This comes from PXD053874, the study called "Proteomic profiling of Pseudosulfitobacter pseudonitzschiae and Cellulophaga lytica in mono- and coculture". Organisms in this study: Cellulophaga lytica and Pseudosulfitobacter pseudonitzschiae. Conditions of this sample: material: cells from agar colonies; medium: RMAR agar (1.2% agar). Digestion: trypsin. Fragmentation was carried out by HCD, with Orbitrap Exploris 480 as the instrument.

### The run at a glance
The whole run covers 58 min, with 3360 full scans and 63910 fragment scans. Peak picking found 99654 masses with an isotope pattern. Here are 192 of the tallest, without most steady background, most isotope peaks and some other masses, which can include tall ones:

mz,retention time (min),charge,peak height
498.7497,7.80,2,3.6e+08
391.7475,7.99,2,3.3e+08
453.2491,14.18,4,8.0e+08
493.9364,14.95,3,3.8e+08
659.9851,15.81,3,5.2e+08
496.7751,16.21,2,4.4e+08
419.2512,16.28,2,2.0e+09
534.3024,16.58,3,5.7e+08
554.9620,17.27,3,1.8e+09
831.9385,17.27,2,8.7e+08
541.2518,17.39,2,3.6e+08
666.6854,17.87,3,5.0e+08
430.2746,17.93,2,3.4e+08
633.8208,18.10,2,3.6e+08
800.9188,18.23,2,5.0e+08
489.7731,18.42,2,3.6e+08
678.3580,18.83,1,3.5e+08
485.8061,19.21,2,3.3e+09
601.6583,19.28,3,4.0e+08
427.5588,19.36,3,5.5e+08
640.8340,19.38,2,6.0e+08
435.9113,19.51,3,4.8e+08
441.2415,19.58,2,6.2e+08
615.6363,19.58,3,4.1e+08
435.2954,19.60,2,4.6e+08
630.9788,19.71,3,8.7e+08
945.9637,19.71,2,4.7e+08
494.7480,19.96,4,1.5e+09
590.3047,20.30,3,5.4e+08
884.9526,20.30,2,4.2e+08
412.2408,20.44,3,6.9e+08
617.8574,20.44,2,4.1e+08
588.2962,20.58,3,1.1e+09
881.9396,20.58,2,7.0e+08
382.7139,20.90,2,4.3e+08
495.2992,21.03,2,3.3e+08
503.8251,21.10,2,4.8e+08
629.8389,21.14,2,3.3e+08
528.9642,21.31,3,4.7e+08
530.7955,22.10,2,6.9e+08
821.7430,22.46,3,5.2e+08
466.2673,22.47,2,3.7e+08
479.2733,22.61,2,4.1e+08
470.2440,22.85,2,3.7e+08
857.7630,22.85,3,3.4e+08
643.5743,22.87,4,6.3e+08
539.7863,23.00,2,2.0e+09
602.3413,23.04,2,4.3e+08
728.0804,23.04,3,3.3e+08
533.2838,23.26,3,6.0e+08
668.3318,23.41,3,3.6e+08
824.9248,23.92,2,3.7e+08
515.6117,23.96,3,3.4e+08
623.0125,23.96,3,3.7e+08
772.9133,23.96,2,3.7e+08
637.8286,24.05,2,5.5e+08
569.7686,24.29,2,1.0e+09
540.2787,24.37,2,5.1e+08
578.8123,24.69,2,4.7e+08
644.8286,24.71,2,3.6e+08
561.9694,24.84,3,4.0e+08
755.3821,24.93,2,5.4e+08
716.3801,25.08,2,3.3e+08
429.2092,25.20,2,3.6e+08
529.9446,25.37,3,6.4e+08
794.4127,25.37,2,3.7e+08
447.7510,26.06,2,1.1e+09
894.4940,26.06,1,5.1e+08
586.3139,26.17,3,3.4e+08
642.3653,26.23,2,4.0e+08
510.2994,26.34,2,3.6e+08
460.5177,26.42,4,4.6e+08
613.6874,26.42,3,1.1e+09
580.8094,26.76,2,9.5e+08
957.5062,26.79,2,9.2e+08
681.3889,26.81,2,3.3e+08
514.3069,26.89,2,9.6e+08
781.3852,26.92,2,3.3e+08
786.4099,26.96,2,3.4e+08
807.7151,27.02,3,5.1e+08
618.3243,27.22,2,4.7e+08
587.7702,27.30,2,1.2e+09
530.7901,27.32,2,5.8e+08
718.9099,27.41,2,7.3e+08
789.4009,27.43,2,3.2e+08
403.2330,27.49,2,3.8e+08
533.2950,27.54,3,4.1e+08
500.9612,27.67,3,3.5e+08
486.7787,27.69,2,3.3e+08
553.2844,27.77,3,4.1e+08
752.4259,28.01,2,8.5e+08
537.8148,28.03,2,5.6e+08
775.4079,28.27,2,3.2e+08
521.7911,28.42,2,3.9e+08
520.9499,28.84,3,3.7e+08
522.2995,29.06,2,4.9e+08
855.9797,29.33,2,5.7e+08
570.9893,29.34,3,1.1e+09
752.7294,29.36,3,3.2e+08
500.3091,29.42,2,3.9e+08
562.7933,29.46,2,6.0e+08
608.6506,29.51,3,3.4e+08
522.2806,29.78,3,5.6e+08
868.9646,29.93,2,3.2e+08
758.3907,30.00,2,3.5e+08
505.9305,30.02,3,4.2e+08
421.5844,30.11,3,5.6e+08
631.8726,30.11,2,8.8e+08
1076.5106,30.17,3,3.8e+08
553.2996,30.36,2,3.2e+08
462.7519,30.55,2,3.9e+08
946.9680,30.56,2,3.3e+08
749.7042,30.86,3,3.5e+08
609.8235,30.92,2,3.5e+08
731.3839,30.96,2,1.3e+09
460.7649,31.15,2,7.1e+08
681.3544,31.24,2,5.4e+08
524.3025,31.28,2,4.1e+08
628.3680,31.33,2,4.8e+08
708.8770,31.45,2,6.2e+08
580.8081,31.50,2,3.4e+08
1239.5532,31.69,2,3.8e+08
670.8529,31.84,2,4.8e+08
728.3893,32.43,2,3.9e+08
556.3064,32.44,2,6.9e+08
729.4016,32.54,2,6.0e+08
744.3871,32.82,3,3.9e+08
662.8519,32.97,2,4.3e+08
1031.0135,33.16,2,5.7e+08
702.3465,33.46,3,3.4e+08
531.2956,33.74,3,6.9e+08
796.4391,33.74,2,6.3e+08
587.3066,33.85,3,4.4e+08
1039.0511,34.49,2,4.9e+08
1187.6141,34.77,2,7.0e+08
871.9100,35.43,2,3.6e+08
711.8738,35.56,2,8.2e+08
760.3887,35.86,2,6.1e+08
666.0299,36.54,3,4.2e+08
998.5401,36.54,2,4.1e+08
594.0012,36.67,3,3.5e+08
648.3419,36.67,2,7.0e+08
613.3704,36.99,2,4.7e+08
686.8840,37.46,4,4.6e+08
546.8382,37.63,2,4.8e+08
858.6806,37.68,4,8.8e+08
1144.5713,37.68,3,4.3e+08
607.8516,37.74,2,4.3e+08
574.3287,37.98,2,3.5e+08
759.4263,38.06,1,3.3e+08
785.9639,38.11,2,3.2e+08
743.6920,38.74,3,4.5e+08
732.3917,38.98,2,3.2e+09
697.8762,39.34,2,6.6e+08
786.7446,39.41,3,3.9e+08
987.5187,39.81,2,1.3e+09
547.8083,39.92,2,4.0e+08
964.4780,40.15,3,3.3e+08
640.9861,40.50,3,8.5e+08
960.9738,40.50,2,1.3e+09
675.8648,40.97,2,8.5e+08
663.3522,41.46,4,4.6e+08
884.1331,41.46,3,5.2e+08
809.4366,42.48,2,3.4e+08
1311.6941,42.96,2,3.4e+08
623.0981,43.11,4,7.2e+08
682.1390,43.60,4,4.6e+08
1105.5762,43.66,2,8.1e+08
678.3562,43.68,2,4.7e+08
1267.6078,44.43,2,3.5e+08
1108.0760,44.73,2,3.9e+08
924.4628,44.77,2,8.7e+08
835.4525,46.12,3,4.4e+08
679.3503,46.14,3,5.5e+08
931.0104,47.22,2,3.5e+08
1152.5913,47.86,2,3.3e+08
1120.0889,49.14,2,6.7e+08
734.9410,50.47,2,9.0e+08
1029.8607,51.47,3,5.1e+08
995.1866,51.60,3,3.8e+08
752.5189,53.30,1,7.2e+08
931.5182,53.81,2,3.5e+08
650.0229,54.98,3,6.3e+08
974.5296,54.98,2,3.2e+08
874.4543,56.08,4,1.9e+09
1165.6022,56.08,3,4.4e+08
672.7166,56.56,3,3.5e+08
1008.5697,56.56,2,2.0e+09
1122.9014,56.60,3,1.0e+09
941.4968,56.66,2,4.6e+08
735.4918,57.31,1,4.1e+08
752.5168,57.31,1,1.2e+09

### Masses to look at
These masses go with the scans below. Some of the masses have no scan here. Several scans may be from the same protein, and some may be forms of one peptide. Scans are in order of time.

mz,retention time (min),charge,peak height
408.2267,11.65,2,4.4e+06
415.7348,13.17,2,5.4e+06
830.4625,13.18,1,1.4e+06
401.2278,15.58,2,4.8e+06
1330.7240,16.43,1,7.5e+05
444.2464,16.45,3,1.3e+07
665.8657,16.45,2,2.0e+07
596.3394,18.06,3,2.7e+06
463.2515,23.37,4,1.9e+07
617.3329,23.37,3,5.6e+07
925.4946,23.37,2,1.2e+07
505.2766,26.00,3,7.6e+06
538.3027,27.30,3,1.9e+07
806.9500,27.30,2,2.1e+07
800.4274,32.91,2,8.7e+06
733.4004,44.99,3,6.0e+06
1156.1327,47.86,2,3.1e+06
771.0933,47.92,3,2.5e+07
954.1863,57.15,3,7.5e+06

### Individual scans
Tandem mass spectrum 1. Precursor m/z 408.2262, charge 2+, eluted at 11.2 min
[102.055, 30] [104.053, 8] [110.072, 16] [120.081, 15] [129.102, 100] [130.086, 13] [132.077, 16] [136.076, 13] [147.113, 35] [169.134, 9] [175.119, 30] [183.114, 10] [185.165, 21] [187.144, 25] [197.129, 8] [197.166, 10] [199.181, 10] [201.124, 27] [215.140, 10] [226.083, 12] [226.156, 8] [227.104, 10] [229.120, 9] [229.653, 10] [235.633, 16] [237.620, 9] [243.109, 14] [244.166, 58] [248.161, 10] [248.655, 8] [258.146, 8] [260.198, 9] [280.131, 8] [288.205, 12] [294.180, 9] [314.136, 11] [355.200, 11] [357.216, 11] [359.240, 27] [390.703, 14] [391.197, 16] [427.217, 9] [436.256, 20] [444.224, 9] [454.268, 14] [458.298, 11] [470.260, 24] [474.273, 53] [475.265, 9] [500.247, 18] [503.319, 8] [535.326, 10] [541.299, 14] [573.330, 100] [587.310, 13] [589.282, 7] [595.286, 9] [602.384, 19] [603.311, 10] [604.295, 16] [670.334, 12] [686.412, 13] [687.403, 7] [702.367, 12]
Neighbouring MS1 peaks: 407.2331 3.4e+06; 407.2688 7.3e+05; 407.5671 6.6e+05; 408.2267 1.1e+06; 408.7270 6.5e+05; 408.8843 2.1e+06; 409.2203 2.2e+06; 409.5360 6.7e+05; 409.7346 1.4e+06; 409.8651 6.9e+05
Matches:
  NQVDAIR, leaning
From: DNA helicase RecQ (Celly_0030, F0RFC3), if the peptide is right
Annotation: 175.119: y1, 226.083: b2-NH3, 229.120: y4-NH3++, 243.109: b2, 288.205: y2, 359.240: y3, 474.273: y4, 573.330: y5

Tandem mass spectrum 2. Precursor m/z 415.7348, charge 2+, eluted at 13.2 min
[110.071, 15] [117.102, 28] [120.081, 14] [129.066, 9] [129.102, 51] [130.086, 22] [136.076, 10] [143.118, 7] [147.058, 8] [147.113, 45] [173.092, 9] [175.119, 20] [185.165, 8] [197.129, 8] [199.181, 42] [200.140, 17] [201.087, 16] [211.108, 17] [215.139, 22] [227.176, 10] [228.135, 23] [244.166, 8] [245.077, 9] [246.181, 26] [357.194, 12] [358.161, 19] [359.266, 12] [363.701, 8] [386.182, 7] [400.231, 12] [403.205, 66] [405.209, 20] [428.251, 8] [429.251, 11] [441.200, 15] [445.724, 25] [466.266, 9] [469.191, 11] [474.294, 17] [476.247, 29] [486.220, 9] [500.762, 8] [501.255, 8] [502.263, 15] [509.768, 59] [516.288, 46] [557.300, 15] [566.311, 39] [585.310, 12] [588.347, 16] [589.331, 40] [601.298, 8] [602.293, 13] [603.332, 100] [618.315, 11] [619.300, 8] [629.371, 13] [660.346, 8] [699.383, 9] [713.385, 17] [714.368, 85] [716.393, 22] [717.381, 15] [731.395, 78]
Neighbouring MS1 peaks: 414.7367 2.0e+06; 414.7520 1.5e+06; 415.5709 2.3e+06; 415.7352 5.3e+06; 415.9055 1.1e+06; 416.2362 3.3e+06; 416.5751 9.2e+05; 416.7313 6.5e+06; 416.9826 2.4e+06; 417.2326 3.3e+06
Matches:
  VQEDIVK, confident
From: DNA helicase RecQ (Celly_0030, F0RFC3)
Annotation: 129.102: y1-H2O, 130.086: y1-NH3, 147.113: y1, 200.140: a2, 211.108: b2-NH3, 228.135: b2, 246.181: y2, 357.194: y6-H2O++, 358.161: int EDI, 359.266: y3, 474.294: y4, 486.220: int QEDI, 603.332: y5, 713.385: y6-H2O, 714.368: y6-NH3, 731.395: y6

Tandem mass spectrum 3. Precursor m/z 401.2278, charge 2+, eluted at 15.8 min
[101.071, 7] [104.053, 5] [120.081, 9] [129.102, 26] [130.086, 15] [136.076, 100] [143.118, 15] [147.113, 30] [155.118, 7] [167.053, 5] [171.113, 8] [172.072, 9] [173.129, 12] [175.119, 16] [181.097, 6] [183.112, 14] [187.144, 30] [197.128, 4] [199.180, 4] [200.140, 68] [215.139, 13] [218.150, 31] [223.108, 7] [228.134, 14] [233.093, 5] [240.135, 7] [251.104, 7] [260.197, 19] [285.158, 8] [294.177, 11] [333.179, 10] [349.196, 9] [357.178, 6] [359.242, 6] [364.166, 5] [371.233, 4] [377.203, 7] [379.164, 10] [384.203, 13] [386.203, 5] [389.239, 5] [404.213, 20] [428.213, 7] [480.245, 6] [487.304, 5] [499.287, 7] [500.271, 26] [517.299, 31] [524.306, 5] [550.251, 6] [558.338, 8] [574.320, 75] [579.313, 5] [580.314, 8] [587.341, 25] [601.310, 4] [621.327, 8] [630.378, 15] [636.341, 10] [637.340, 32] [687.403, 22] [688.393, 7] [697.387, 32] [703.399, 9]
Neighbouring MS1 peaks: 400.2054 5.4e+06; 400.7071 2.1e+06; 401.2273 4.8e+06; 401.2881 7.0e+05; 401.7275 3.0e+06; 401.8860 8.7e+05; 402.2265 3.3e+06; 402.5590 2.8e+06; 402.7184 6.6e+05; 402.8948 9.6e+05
Matches:
  NLGIADAK, leaning
  NGLQELK, doubtful
The evidence is split between these peptides.
From: DNA helicase RecQ (Celly_0030, F0RFC3), if the peptide is right
Annotation, taking the likeliest candidate: 129.102: y1-H2O, 130.086: y1-NH3, 143.118: int LG-CO, 147.113: y1, 171.113: int LG, 200.140: a2, 218.150: y2, 228.134: b2, 285.158: b3, 333.179: y3, 357.178: int GIAD, 386.203: y4-H2O, 404.213: y4, 499.287: y5-H2O, 500.271: y5-NH3, 517.299: y5, 574.320: y6, 687.403: y7

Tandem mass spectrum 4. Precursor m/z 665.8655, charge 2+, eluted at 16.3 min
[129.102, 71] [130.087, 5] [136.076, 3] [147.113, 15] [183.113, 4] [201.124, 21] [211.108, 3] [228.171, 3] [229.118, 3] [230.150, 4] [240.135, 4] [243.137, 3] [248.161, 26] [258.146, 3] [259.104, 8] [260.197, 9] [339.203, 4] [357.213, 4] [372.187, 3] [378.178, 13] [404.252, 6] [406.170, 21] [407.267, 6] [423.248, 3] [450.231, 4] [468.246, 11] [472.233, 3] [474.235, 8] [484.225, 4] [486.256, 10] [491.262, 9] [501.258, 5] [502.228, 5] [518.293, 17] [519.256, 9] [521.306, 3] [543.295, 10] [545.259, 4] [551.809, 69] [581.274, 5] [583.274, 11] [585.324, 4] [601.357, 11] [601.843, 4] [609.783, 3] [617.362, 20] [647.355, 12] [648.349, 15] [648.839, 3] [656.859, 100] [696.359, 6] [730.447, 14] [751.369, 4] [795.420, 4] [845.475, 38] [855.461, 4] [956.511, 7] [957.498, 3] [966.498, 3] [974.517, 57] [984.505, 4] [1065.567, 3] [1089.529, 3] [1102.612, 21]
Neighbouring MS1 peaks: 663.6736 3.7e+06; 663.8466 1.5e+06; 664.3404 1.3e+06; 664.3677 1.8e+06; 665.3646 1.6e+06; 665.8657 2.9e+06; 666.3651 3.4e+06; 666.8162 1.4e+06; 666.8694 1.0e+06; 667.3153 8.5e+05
Matches:
  EVKEDIVNGVTK, confident
From: DNA helicase RecQ (Celly_0030, F0RFC3)
Annotation: 129.102: y1-H2O, 130.087: y1-NH3, 147.113: y1, 201.124: a2, 211.108: b2-H2O, 228.171: int VK, 229.118: b2, 230.150: y2-H2O, 240.135: int KE-H2O, 248.161: y2, 258.146: int KE, 339.203: b3-H2O, 357.213: b3, 372.187: int NGVT, 404.252: y4, 468.246: b4-H2O, 486.256: b4, 518.293: y5, 543.295: y10-NH3++, 551.809: y10++, 583.274: b5-H2O, 617.362: y6, 656.859: precursor-H2O++, 696.359: b6-H2O, 730.447: y7, 795.420: b7-H2O, 845.475: y8, 956.511: y9-H2O, 957.498: y9-NH3, 966.498: b9-H2O, 974.517: y9, 984.505: b9, 1065.567: b10-H2O, 1102.612: y10

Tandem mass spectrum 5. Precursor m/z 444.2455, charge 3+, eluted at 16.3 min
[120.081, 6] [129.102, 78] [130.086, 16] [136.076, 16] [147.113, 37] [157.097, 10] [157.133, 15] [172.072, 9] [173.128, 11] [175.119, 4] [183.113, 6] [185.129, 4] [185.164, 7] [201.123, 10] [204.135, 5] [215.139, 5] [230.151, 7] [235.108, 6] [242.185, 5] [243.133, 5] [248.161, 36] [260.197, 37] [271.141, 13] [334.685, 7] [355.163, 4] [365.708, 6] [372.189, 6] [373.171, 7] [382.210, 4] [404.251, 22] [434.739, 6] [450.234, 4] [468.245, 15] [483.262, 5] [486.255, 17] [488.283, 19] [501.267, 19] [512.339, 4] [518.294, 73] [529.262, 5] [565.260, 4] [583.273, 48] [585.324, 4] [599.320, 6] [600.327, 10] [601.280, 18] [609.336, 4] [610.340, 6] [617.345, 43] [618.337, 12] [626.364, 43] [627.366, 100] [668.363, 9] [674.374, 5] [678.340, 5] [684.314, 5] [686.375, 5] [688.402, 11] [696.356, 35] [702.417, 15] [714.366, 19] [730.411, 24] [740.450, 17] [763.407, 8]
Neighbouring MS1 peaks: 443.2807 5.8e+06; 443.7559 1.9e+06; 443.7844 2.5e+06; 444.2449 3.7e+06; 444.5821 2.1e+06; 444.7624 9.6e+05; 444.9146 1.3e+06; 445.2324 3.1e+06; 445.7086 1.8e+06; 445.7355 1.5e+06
The same neutral mass as scan 4, in a different charge state and at about the same time. The peaks in common include that scan's b4, y1, y2, y4 and y5.
Matches:
  EVKEDIVNGVTK, confident
From: DNA helicase RecQ (Celly_0030, F0RFC3)
Annotation: 129.102: y1-H2O, 130.086: y1-NH3, 147.113: y1, 201.123: a2, 230.151: y2-H2O, 248.161: y2, 271.141: int VNG, 355.163: int KED-H2O, 372.189: int NGVT, 373.171: int KED, 404.251: y4, 468.245: b4-H2O, 486.255: b4, 501.267: y5-NH3, 518.294: y5, 583.273: b5-H2O, 601.280: b5, 686.375: a6, 696.356: b6-H2O, 714.366: b6

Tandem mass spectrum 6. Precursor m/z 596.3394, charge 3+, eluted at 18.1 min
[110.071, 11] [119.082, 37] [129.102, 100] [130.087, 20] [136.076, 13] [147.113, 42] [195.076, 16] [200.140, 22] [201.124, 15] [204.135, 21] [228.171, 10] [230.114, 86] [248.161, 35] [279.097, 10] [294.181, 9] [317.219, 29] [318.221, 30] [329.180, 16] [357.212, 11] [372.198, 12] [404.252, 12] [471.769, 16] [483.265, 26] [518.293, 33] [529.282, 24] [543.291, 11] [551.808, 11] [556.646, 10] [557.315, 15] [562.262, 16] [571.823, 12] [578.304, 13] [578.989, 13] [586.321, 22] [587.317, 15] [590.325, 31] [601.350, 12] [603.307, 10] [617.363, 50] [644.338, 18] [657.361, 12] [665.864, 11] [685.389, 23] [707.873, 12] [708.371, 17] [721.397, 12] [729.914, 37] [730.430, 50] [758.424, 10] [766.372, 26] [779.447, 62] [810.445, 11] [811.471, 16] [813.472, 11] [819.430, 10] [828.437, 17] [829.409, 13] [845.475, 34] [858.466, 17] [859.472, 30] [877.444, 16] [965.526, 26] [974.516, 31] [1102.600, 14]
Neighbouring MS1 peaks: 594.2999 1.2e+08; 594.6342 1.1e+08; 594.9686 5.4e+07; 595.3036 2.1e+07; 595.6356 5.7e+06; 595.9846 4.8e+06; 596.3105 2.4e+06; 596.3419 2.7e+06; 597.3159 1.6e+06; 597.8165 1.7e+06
Relative to scan 4, this peptide measures about 456.28 Da heavier. Recurring here: that scan's y2, y4, y5, y6, y8, y9, y10 and y10++. Shifted by that mass: that scan's b2 to 685.389 (b6 here).
Matches:
  TQVKEVKEDIVNGVTK, confident
From: DNA helicase RecQ (Celly_0030, F0RFC3)
Annotation: 129.102: y1-H2O, 130.087: y1-NH3, 147.113: y1, 201.124: int VT, 228.171: int VK, 230.114: b2, 248.161: y2, 329.180: b3, 357.212: y7-NH3++, 404.252: y4, 471.769: b8++, 518.293: y5, 529.282: b9++, 543.291: y10-NH3++, 551.808: y10++, 586.321: b5, 601.350: y11++, 617.363: y6, 665.864: y12++, 685.389: b6, 721.397: y13-NH3++, 729.914: y13++, 779.447: y14++, 845.475: y8, 974.516: y9, 1102.600: y10

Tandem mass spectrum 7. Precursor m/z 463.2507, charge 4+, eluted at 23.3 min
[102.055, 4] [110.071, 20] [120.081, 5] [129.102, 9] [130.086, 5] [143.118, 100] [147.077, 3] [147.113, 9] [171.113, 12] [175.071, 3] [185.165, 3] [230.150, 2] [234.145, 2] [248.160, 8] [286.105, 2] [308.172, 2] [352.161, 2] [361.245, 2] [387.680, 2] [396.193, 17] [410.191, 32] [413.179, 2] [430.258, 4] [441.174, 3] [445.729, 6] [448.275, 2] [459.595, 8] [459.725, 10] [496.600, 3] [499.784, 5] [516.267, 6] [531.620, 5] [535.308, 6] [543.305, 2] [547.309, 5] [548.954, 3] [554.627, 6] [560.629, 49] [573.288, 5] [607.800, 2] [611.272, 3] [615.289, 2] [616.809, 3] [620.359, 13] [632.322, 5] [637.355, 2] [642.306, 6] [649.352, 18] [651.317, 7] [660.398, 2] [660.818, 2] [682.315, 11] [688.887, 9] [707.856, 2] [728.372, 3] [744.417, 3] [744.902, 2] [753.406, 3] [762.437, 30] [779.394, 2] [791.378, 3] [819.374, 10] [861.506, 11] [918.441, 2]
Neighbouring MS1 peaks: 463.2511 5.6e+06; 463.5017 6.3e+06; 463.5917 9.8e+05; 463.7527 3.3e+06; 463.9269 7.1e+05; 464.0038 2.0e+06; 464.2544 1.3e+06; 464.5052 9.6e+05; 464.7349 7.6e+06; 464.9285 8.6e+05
Matches:
  GISSEHGIAHVLNSSLTK, confident
From: DNA helicase RecQ (Celly_0030, F0RFC3)
Annotation: 102.055: imm(E), 110.071: imm(H), 129.102: y1-H2O, 130.086: y1-NH3, 143.118: a2, 147.077: int SS-CO, 147.113: y1, 171.113: b2, 175.071: int SS, 230.150: a3, 248.160: y2, 308.172: int HGI, 361.245: y3, 441.174: int SSEH, 448.275: y4, 459.595: y13+++, 499.784: y9++, 531.620: y15+++, 535.308: y5, 560.629: y16+++, 620.359: y12++, 632.322: y6-NH3, 649.352: y6, 688.887: y13++, 744.902: y14-NH3++, 753.406: y14++, 762.437: y7, 861.506: y8

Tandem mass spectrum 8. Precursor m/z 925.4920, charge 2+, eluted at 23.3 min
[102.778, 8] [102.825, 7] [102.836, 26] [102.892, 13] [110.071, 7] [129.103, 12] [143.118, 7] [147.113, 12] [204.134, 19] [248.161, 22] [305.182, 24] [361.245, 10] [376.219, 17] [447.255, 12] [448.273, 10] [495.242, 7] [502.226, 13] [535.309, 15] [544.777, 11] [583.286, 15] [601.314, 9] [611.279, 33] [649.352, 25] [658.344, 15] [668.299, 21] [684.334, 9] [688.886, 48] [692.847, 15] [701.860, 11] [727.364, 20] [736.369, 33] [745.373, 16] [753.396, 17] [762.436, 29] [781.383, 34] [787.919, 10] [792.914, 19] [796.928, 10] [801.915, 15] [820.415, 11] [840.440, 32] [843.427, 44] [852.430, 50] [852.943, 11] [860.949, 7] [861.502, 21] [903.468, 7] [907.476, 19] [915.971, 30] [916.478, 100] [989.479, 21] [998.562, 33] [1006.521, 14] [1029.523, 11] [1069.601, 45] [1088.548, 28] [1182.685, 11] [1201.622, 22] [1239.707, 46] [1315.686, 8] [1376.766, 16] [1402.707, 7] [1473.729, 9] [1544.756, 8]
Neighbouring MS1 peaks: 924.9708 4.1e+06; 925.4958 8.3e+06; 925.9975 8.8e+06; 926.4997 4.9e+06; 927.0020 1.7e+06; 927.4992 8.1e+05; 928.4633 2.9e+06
Same neutral mass as scan 7, at another charge and at about the same time. The peaks in common include that scan's y2, y3, y4, y5, y6, y7, y8 and y13++.
Matches:
  GISSEHGIAHVLNSSLTK, confident
From: DNA helicase RecQ (Celly_0030, F0RFC3)
Annotation: 110.071: imm(H), 129.103: y1-H2O, 143.118: a2, 147.113: y1, 248.161: y2, 361.245: y3, 448.273: y4, 495.242: b10++, 535.309: y5, 544.777: b11++, 583.286: a6, 611.279: b6, 649.352: y6, 658.344: b13++, 668.299: b7, 688.886: y13++, 692.847: b14-H2O++, 701.860: b14++, 736.369: b15-H2O++, 745.373: b15++, 762.436: y7, 781.383: b8, 787.919: y15-H2O++, 792.914: b16-H2O++, 796.928: y15++, 801.915: b16++, 840.440: y16++, 843.427: b17-H2O++, 861.502: y8, 989.479: b10, 998.562: y9, 1069.601: y10, 1088.548: b11, 1182.685: y11, 1201.622: b12, 1239.707: y12, 1315.686: b13, 1376.766: y13, 1402.707: b14

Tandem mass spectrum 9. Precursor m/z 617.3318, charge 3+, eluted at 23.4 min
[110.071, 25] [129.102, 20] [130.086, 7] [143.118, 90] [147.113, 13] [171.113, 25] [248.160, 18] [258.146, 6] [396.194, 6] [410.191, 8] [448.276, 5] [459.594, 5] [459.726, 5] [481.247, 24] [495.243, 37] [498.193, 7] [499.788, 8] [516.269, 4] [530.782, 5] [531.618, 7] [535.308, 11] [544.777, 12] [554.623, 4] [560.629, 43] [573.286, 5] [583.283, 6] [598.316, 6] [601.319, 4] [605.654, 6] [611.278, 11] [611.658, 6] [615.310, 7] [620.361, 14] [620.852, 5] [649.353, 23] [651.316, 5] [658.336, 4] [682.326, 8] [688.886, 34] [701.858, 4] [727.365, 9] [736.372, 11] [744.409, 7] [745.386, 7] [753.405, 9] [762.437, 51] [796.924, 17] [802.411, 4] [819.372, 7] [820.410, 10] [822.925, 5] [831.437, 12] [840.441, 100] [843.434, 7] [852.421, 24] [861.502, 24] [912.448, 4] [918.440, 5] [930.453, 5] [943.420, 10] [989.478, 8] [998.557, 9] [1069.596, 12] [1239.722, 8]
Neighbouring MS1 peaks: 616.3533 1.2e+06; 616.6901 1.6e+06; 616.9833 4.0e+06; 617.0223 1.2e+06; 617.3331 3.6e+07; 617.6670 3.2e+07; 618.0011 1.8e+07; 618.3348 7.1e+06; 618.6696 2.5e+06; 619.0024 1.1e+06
The same neutral mass as scan 7, in a different charge state and at about the same time. The peaks in common include scan 7's y7, y8, y9++, y12++, y13++, y14++, y15+++ and y16+++.
Matches:
  GISSEHGIAHVLNSSLTK, confident
From: DNA helicase RecQ (Celly_0030, F0RFC3)
Annotation: 110.071: imm(H), 129.102: y1-H2O, 130.086: y1-NH3, 143.118: a2, 147.113: y1, 171.113: b2, 248.160: y2, 258.146: b3, 448.276: y4, 495.243: b10++, 499.788: y9++, 531.618: y15+++, 535.308: y5, 544.777: b11++, 560.629: y16+++, 583.283: a6, 601.319: b12++, 611.278: b6, 611.658: precursor-NH3+++, 620.361: y12++, 649.353: y6, 658.336: b13++, 688.886: y13++, 701.858: b14++, 736.372: b15-H2O++, 744.409: y14-H2O++, 753.405: y14++, 762.437: y7, 796.924: y15++, 831.437: y16-H2O++, 840.441: y16++, 843.434: b17-H2O++, 852.421: b9, 861.502: y8, 989.478: b10, 998.557: y9, 1069.596: y10

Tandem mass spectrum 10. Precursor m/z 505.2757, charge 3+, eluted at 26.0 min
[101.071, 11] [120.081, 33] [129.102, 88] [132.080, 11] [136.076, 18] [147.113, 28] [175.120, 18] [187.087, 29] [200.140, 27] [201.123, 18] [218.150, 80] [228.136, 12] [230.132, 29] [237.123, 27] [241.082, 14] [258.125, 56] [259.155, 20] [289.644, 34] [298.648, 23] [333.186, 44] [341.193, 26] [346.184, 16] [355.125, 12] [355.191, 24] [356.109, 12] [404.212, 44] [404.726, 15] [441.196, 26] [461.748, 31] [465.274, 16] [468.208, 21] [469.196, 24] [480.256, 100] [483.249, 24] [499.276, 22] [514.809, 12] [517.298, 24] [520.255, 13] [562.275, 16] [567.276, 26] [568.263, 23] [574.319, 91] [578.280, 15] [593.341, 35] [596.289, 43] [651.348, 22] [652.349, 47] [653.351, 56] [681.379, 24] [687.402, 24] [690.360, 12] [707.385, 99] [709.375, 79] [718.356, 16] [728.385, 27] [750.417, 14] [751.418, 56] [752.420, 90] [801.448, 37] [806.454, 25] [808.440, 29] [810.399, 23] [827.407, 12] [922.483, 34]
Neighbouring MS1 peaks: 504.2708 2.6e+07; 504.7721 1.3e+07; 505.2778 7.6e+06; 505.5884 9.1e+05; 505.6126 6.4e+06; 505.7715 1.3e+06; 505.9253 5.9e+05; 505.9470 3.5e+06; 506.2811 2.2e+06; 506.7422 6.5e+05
Matches:
  QEDIVKNLGIADAK, fairly confident
From: DNA helicase RecQ (Celly_0030, F0RFC3)
Annotation: 101.071: a1, 129.102: y1-H2O, 147.113: y1, 200.140: y2-H2O, 201.123: y2-NH3, 218.150: y2, 241.082: b2-NH3, 259.155: y5++, 355.125: b3-H2O, 356.109: b3-NH3, 404.212: y4, 465.274: y9++, 468.208: b4-H2O, 469.196: b4-NH3, 514.809: y10++, 517.298: y5, 567.276: b5-H2O, 568.263: b5-NH3, 574.319: y6, 687.402: y7, 801.448: y8, 810.399: b7-NH3

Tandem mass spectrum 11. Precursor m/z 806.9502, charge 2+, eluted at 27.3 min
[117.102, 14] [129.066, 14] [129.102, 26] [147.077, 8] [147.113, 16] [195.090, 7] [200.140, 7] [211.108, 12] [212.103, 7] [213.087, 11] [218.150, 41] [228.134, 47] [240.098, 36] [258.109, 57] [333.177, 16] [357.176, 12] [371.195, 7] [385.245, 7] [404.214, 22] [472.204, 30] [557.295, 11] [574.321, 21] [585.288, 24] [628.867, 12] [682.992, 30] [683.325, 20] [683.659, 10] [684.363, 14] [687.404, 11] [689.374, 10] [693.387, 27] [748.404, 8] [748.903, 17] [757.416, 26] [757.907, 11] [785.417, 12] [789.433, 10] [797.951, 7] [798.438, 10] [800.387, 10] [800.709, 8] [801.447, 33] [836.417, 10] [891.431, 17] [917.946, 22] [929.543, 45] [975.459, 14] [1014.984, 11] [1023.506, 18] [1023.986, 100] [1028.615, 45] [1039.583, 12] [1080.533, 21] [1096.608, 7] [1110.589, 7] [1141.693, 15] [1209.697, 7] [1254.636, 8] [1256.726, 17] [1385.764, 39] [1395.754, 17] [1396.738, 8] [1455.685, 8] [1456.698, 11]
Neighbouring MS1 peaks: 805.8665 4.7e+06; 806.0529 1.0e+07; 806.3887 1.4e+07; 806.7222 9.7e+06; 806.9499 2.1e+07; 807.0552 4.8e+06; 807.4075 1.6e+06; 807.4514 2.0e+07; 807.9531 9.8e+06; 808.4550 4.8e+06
Against scan 10, the neutral mass is about 99.08 Da heavier. Shared peaks include scan 10's y1, y2, y4, y6, y7 and y8.
Matches:
  VQEDIVKNLGIADAK, confident
From: DNA helicase RecQ (Celly_0030, F0RFC3)
Annotation: 129.102: y1-H2O, 147.113: y1, 200.140: a2, 211.108: b2-NH3, 218.150: y2, 228.134: b2, 240.098: int QE-H2O, 258.109: int QE, 333.177: y3, 357.176: b3, 371.195: int IADA, 404.214: y4, 472.204: b4, 557.295: y6-NH3, 574.321: y6, 585.288: b5, 628.867: y12++, 684.363: b6, 687.404: y7, 689.374: b13-H2O++, 693.387: y13++, 748.404: y14-H2O++, 748.903: y14-NH3++, 757.416: y14++, 797.951: precursor-H2O++, 798.438: precursor-NH3++, 801.447: y8, 929.543: y9, 1028.615: y10, 1039.583: b9, 1096.608: b10, 1141.693: y11, 1256.726: y12, 1385.764: y13, 1395.754: b13

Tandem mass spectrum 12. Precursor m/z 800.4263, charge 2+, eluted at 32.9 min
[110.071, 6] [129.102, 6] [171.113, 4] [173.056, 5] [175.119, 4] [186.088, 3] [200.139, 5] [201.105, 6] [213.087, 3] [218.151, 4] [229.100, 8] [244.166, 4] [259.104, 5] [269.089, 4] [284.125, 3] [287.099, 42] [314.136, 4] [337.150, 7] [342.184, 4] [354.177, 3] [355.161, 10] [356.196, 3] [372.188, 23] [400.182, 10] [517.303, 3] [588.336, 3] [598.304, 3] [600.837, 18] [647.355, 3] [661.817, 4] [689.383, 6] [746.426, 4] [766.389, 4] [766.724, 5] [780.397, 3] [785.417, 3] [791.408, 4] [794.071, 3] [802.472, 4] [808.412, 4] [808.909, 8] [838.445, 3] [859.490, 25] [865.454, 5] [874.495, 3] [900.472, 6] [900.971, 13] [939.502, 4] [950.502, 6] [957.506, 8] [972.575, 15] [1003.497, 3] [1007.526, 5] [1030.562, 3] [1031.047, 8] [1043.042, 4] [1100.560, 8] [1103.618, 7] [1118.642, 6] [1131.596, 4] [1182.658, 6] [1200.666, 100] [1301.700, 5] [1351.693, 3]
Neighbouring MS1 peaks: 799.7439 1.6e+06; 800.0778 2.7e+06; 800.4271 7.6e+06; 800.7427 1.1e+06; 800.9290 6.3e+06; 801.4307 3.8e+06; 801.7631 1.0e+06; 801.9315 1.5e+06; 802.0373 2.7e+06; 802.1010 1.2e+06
Matches:
  GDNIPMIGLTATATPK, confident
From: DNA helicase RecQ (Celly_0030, F0RFC3)
Annotation: 129.102: y1-H2O, 171.113: int IG, 173.056: b2, 201.105: int PM-CO, 229.100: int PM, 244.166: y2, 259.104: a3, 269.089: b3-H2O, 287.099: b3, 342.184: int IPM, 372.188: a4, 400.182: b4, 517.303: y5, 588.336: y6, 600.837: y12++, 689.383: y7, 802.472: y8, 859.490: y9, 972.575: y10, 1103.618: y11, 1182.658: y12-H2O, 1200.666: y12

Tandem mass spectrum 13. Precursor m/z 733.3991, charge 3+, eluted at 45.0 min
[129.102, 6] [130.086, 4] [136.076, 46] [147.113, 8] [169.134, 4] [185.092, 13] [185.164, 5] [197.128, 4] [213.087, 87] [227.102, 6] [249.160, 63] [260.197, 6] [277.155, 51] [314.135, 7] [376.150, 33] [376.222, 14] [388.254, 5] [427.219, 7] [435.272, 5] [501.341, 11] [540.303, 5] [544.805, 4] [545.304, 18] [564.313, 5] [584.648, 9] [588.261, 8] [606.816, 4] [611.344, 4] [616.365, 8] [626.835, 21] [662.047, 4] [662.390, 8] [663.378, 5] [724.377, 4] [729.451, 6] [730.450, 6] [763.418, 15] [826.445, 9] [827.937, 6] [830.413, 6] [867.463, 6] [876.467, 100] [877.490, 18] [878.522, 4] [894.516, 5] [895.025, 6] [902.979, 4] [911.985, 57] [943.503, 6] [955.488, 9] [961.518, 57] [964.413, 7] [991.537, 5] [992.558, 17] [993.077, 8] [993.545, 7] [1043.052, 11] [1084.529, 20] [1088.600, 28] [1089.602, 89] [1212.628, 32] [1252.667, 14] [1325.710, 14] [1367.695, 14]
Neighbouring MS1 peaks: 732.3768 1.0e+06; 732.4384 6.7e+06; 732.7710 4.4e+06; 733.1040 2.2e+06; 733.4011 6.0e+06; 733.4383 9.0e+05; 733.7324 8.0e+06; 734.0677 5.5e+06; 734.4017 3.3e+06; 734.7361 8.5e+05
Matches:
  LYVAPESLIKEEYVEFLR, confident
From: DNA helicase RecQ (Celly_0030, F0RFC3)
Annotation: 136.076: imm(Y), 227.102: int PE, 249.160: a2, 277.155: b2, 314.135: int PES, 376.222: b3, 427.219: int PESL, 435.272: y3, 540.303: int PESLI, 564.313: y4, 606.816: y9++, 663.378: y5, 763.418: y12++, 826.445: y6, 827.937: y13++, 867.463: y14-H2O++, 876.467: y14++, 902.979: y15-H2O++, 911.985: y15++, 955.488: y7, 961.518: y16++, 1043.052: y17++, 1084.529: y8, 1212.628: y9, 1325.710: y10

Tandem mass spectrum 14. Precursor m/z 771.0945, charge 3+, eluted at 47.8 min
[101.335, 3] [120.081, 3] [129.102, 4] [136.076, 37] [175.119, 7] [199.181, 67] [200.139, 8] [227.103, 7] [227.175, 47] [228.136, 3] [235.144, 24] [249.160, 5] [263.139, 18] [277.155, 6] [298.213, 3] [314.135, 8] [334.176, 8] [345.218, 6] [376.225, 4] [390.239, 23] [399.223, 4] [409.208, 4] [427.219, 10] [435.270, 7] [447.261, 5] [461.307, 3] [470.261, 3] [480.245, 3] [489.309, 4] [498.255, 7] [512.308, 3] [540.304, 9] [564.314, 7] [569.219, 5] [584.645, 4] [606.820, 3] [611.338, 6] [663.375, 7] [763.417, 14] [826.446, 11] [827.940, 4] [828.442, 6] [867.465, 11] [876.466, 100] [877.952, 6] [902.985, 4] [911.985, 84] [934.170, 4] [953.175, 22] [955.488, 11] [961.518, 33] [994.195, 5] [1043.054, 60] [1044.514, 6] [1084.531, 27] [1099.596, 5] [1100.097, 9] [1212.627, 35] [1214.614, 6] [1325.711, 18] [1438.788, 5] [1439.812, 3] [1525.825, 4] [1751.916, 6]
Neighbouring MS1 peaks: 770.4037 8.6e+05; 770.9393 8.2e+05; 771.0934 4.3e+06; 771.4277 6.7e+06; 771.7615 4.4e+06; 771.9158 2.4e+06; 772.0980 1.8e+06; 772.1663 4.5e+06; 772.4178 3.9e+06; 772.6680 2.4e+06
Relative to scan 13, the neutral mass is about 113.09 Da heavier. The peaks in common include scan 13's y9++, y10, y12++, y13++, y14++, y15++, y16++ and y17++. Shifted by that mass: scan 13's b2 to 390.239 (b3 here), b3 to 489.309 (b4 here).
Matches:
  LLYVAPESLIKEEYVEFLR, confident
From: DNA helicase RecQ (Celly_0030, F0RFC3)
Annotation: 120.081: imm(F), 136.076: imm(Y), 175.119: y1, 199.181: a2, 227.103: int PE, 227.175: b2, 235.144: int YV-CO, 249.160: int LY-CO, 263.139: int YV, 277.155: int LY, 314.135: int PES, 334.176: int YVA, 376.225: int LYV, 390.239: b3, 427.219: int PESL, 435.270: y3, 447.261: int LYVA, 489.309: b4, 540.304: int PESLI, 564.314: y4, 606.820: y9++, 763.417: y12++, 826.446: y6, 827.940: y13++, 828.442: y13++ isotope, 867.465: y14-H2O++, 876.466: y14++, 902.985: y15-H2O++, 911.985: y15++, 955.488: y7, 961.518: y16++, 1043.054: y17++, 1084.531: y8, 1099.596: y18++, 1100.097: y18++ isotope, 1212.627: y9, 1325.711: y10, 1438.788: y11, 1525.825: y12, 1751.916: y14

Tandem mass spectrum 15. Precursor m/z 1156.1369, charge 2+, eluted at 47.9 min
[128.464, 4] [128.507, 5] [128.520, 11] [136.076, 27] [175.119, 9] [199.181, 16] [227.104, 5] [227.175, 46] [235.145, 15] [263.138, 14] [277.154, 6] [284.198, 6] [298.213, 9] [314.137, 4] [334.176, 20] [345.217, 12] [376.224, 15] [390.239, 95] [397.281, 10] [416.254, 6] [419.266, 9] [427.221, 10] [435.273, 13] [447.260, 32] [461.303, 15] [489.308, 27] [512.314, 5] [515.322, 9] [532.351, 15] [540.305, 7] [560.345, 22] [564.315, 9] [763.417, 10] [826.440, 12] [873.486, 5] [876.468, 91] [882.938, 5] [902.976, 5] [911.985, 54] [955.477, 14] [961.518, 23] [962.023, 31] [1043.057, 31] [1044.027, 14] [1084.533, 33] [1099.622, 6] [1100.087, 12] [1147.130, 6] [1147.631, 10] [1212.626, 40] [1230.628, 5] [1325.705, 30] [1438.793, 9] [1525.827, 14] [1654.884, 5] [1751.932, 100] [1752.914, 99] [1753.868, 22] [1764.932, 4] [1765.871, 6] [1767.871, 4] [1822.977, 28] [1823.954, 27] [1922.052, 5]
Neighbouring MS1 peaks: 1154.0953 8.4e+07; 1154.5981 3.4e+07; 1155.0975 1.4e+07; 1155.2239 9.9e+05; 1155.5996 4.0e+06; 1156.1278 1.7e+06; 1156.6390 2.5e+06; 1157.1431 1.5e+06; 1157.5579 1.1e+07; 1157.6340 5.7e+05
Same neutral mass as scan 14, in a different charge state and at about the same time. Recurring here: that scan's y11, y12, y12++, y14, y14++, y15++, y16++ and y17++.
Matches:
  LLYVAPESLIKEEYVEFLR, confident
From: DNA helicase RecQ (Celly_0030, F0RFC3)
Annotation: 136.076: imm(Y), 175.119: y1, 199.181: a2, 227.104: int PE, 227.175: b2, 235.145: int YV-CO, 263.138: int YV, 277.154: int LY, 314.137: int PES, 334.176: int YVA, 376.224: int LYV, 390.239: b3, 427.221: int PESL, 435.273: y3, 447.260: int LYVA, 489.308: b4, 532.351: a5, 540.305: int PESLI, 560.345: b5, 564.315: y4, 763.417: y12++, 826.440: y6, 876.468: y14++, 902.976: y15-H2O++, 911.985: y15++, 955.477: y7, 961.518: y16++, 962.023: y16++ isotope, 1043.057: y17++, 1084.533: y8, 1147.130: precursor-H2O++, 1147.631: precursor-NH3++, 1212.626: y9, 1325.705: y10, 1438.793: y11, 1525.827: y12, 1654.884: y13, 1751.932: y14, 1822.977: y15, 1922.052: y16

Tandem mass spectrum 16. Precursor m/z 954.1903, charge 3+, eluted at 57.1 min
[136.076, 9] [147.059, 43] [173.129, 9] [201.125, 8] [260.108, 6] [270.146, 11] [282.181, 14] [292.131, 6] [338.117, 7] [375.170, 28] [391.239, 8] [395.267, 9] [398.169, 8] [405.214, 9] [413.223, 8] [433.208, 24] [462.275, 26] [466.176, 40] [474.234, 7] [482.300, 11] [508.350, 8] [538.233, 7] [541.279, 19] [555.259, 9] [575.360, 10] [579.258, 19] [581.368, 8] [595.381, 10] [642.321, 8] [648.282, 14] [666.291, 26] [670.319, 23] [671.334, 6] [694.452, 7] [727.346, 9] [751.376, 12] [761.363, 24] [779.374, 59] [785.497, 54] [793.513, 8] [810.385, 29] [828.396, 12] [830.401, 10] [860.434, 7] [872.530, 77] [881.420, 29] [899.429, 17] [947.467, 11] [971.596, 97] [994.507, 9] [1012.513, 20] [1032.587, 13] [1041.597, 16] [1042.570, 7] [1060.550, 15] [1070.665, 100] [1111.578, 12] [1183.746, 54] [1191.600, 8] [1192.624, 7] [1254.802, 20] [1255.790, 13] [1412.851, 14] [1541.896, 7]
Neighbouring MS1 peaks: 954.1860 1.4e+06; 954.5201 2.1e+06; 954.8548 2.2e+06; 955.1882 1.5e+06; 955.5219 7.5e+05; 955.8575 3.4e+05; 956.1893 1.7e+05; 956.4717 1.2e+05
Matches:
  SLC[+71.0371]YQLPALMQEGTAIVVSPLIALMK, fairly confident
From: DNA helicase RecQ (Celly_0030, F0RFC3)
Annotation: 136.076: imm(Y), 173.129: a2, 201.125: b2, 260.108: int MQ, 282.181: int LPA, 292.131: int YQ, 338.117: int C[+71.0371]Y, 375.170: b3, 391.239: y3, 395.267: int LPAL, 405.214: int YQL, 413.223: int PALM, 462.275: y4, 466.176: int C[+71.0371]YQ, 508.350: int PLIAL, 538.233: b4, 541.279: int PALMQ, 575.360: y5, 579.258: int LC[+71.0371]YQ, 648.282: b5-H2O, 666.291: b5, 670.319: int PALMQE, 761.363: b6-H2O, 779.374: b6, 785.497: y7, 872.530: y8, 947.467: b8, 971.596: y9, 1032.587: y20-H2O++, 1041.597: y20++, 1060.550: b9, 1070.665: y10, 1183.746: y11, 1191.600: b10, 1412.851: y14, 1541.896: y15

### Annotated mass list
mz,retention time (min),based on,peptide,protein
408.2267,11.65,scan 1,NQVDAIR (uncertain),"DNA helicase RecQ (F0RFC3), if the peptide is right"
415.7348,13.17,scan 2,VQEDIVK,DNA helicase RecQ (F0RFC3)
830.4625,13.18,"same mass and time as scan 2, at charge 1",VQEDIVK,DNA helicase RecQ (F0RFC3)
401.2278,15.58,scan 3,NLGIADAK (uncertain),"DNA helicase RecQ (F0RFC3), if the peptide is right"
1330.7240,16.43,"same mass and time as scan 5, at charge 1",EVKEDIVNGVTK,DNA helicase RecQ (F0RFC3)
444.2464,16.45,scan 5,EVKEDIVNGVTK,DNA helicase RecQ (F0RFC3)
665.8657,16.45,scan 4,EVKEDIVNGVTK,DNA helicase RecQ (F0RFC3)
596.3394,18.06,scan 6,TQVKEVKEDIVNGVTK,DNA helicase RecQ (F0RFC3)
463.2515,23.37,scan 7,GISSEHGIAHVLNSSLTK,DNA helicase RecQ (F0RFC3)
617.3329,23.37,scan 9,GISSEHGIAHVLNSSLTK,DNA helicase RecQ (F0RFC3)
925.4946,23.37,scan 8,GISSEHGIAHVLNSSLTK,DNA helicase RecQ (F0RFC3)
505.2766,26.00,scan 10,QEDIVKNLGIADAK,DNA helicase RecQ (F0RFC3)
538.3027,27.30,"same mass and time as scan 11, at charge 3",VQEDIVKNLGIADAK,DNA helicase RecQ (F0RFC3)
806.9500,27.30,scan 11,VQEDIVKNLGIADAK,DNA helicase RecQ (F0RFC3)
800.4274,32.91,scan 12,GDNIPMIGLTATATPK,DNA helicase RecQ (F0RFC3)
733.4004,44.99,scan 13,LYVAPESLIKEEYVEFLR,DNA helicase RecQ (F0RFC3)
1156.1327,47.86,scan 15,LLYVAPESLIKEEYVEFLR,DNA helicase RecQ (F0RFC3)
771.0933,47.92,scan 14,LLYVAPESLIKEEYVEFLR,DNA helicase RecQ (F0RFC3)
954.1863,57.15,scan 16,SLC[+71.0371]YQLPALMQEGTAIVVSPLIALMK,DNA helicase RecQ (F0RFC3)

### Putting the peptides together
- Scans 2, 4, 5, 6, 7, 8, 9, 10, 11, 12, 13, 14, 15 and 16: 10 peptides of DNA helicase RecQ (Celly_0030, F0RFC3). These scans cover residues 49-74, 82-134 and 171-201 of its 733 residues. Scans 1 and 3 may belong here too.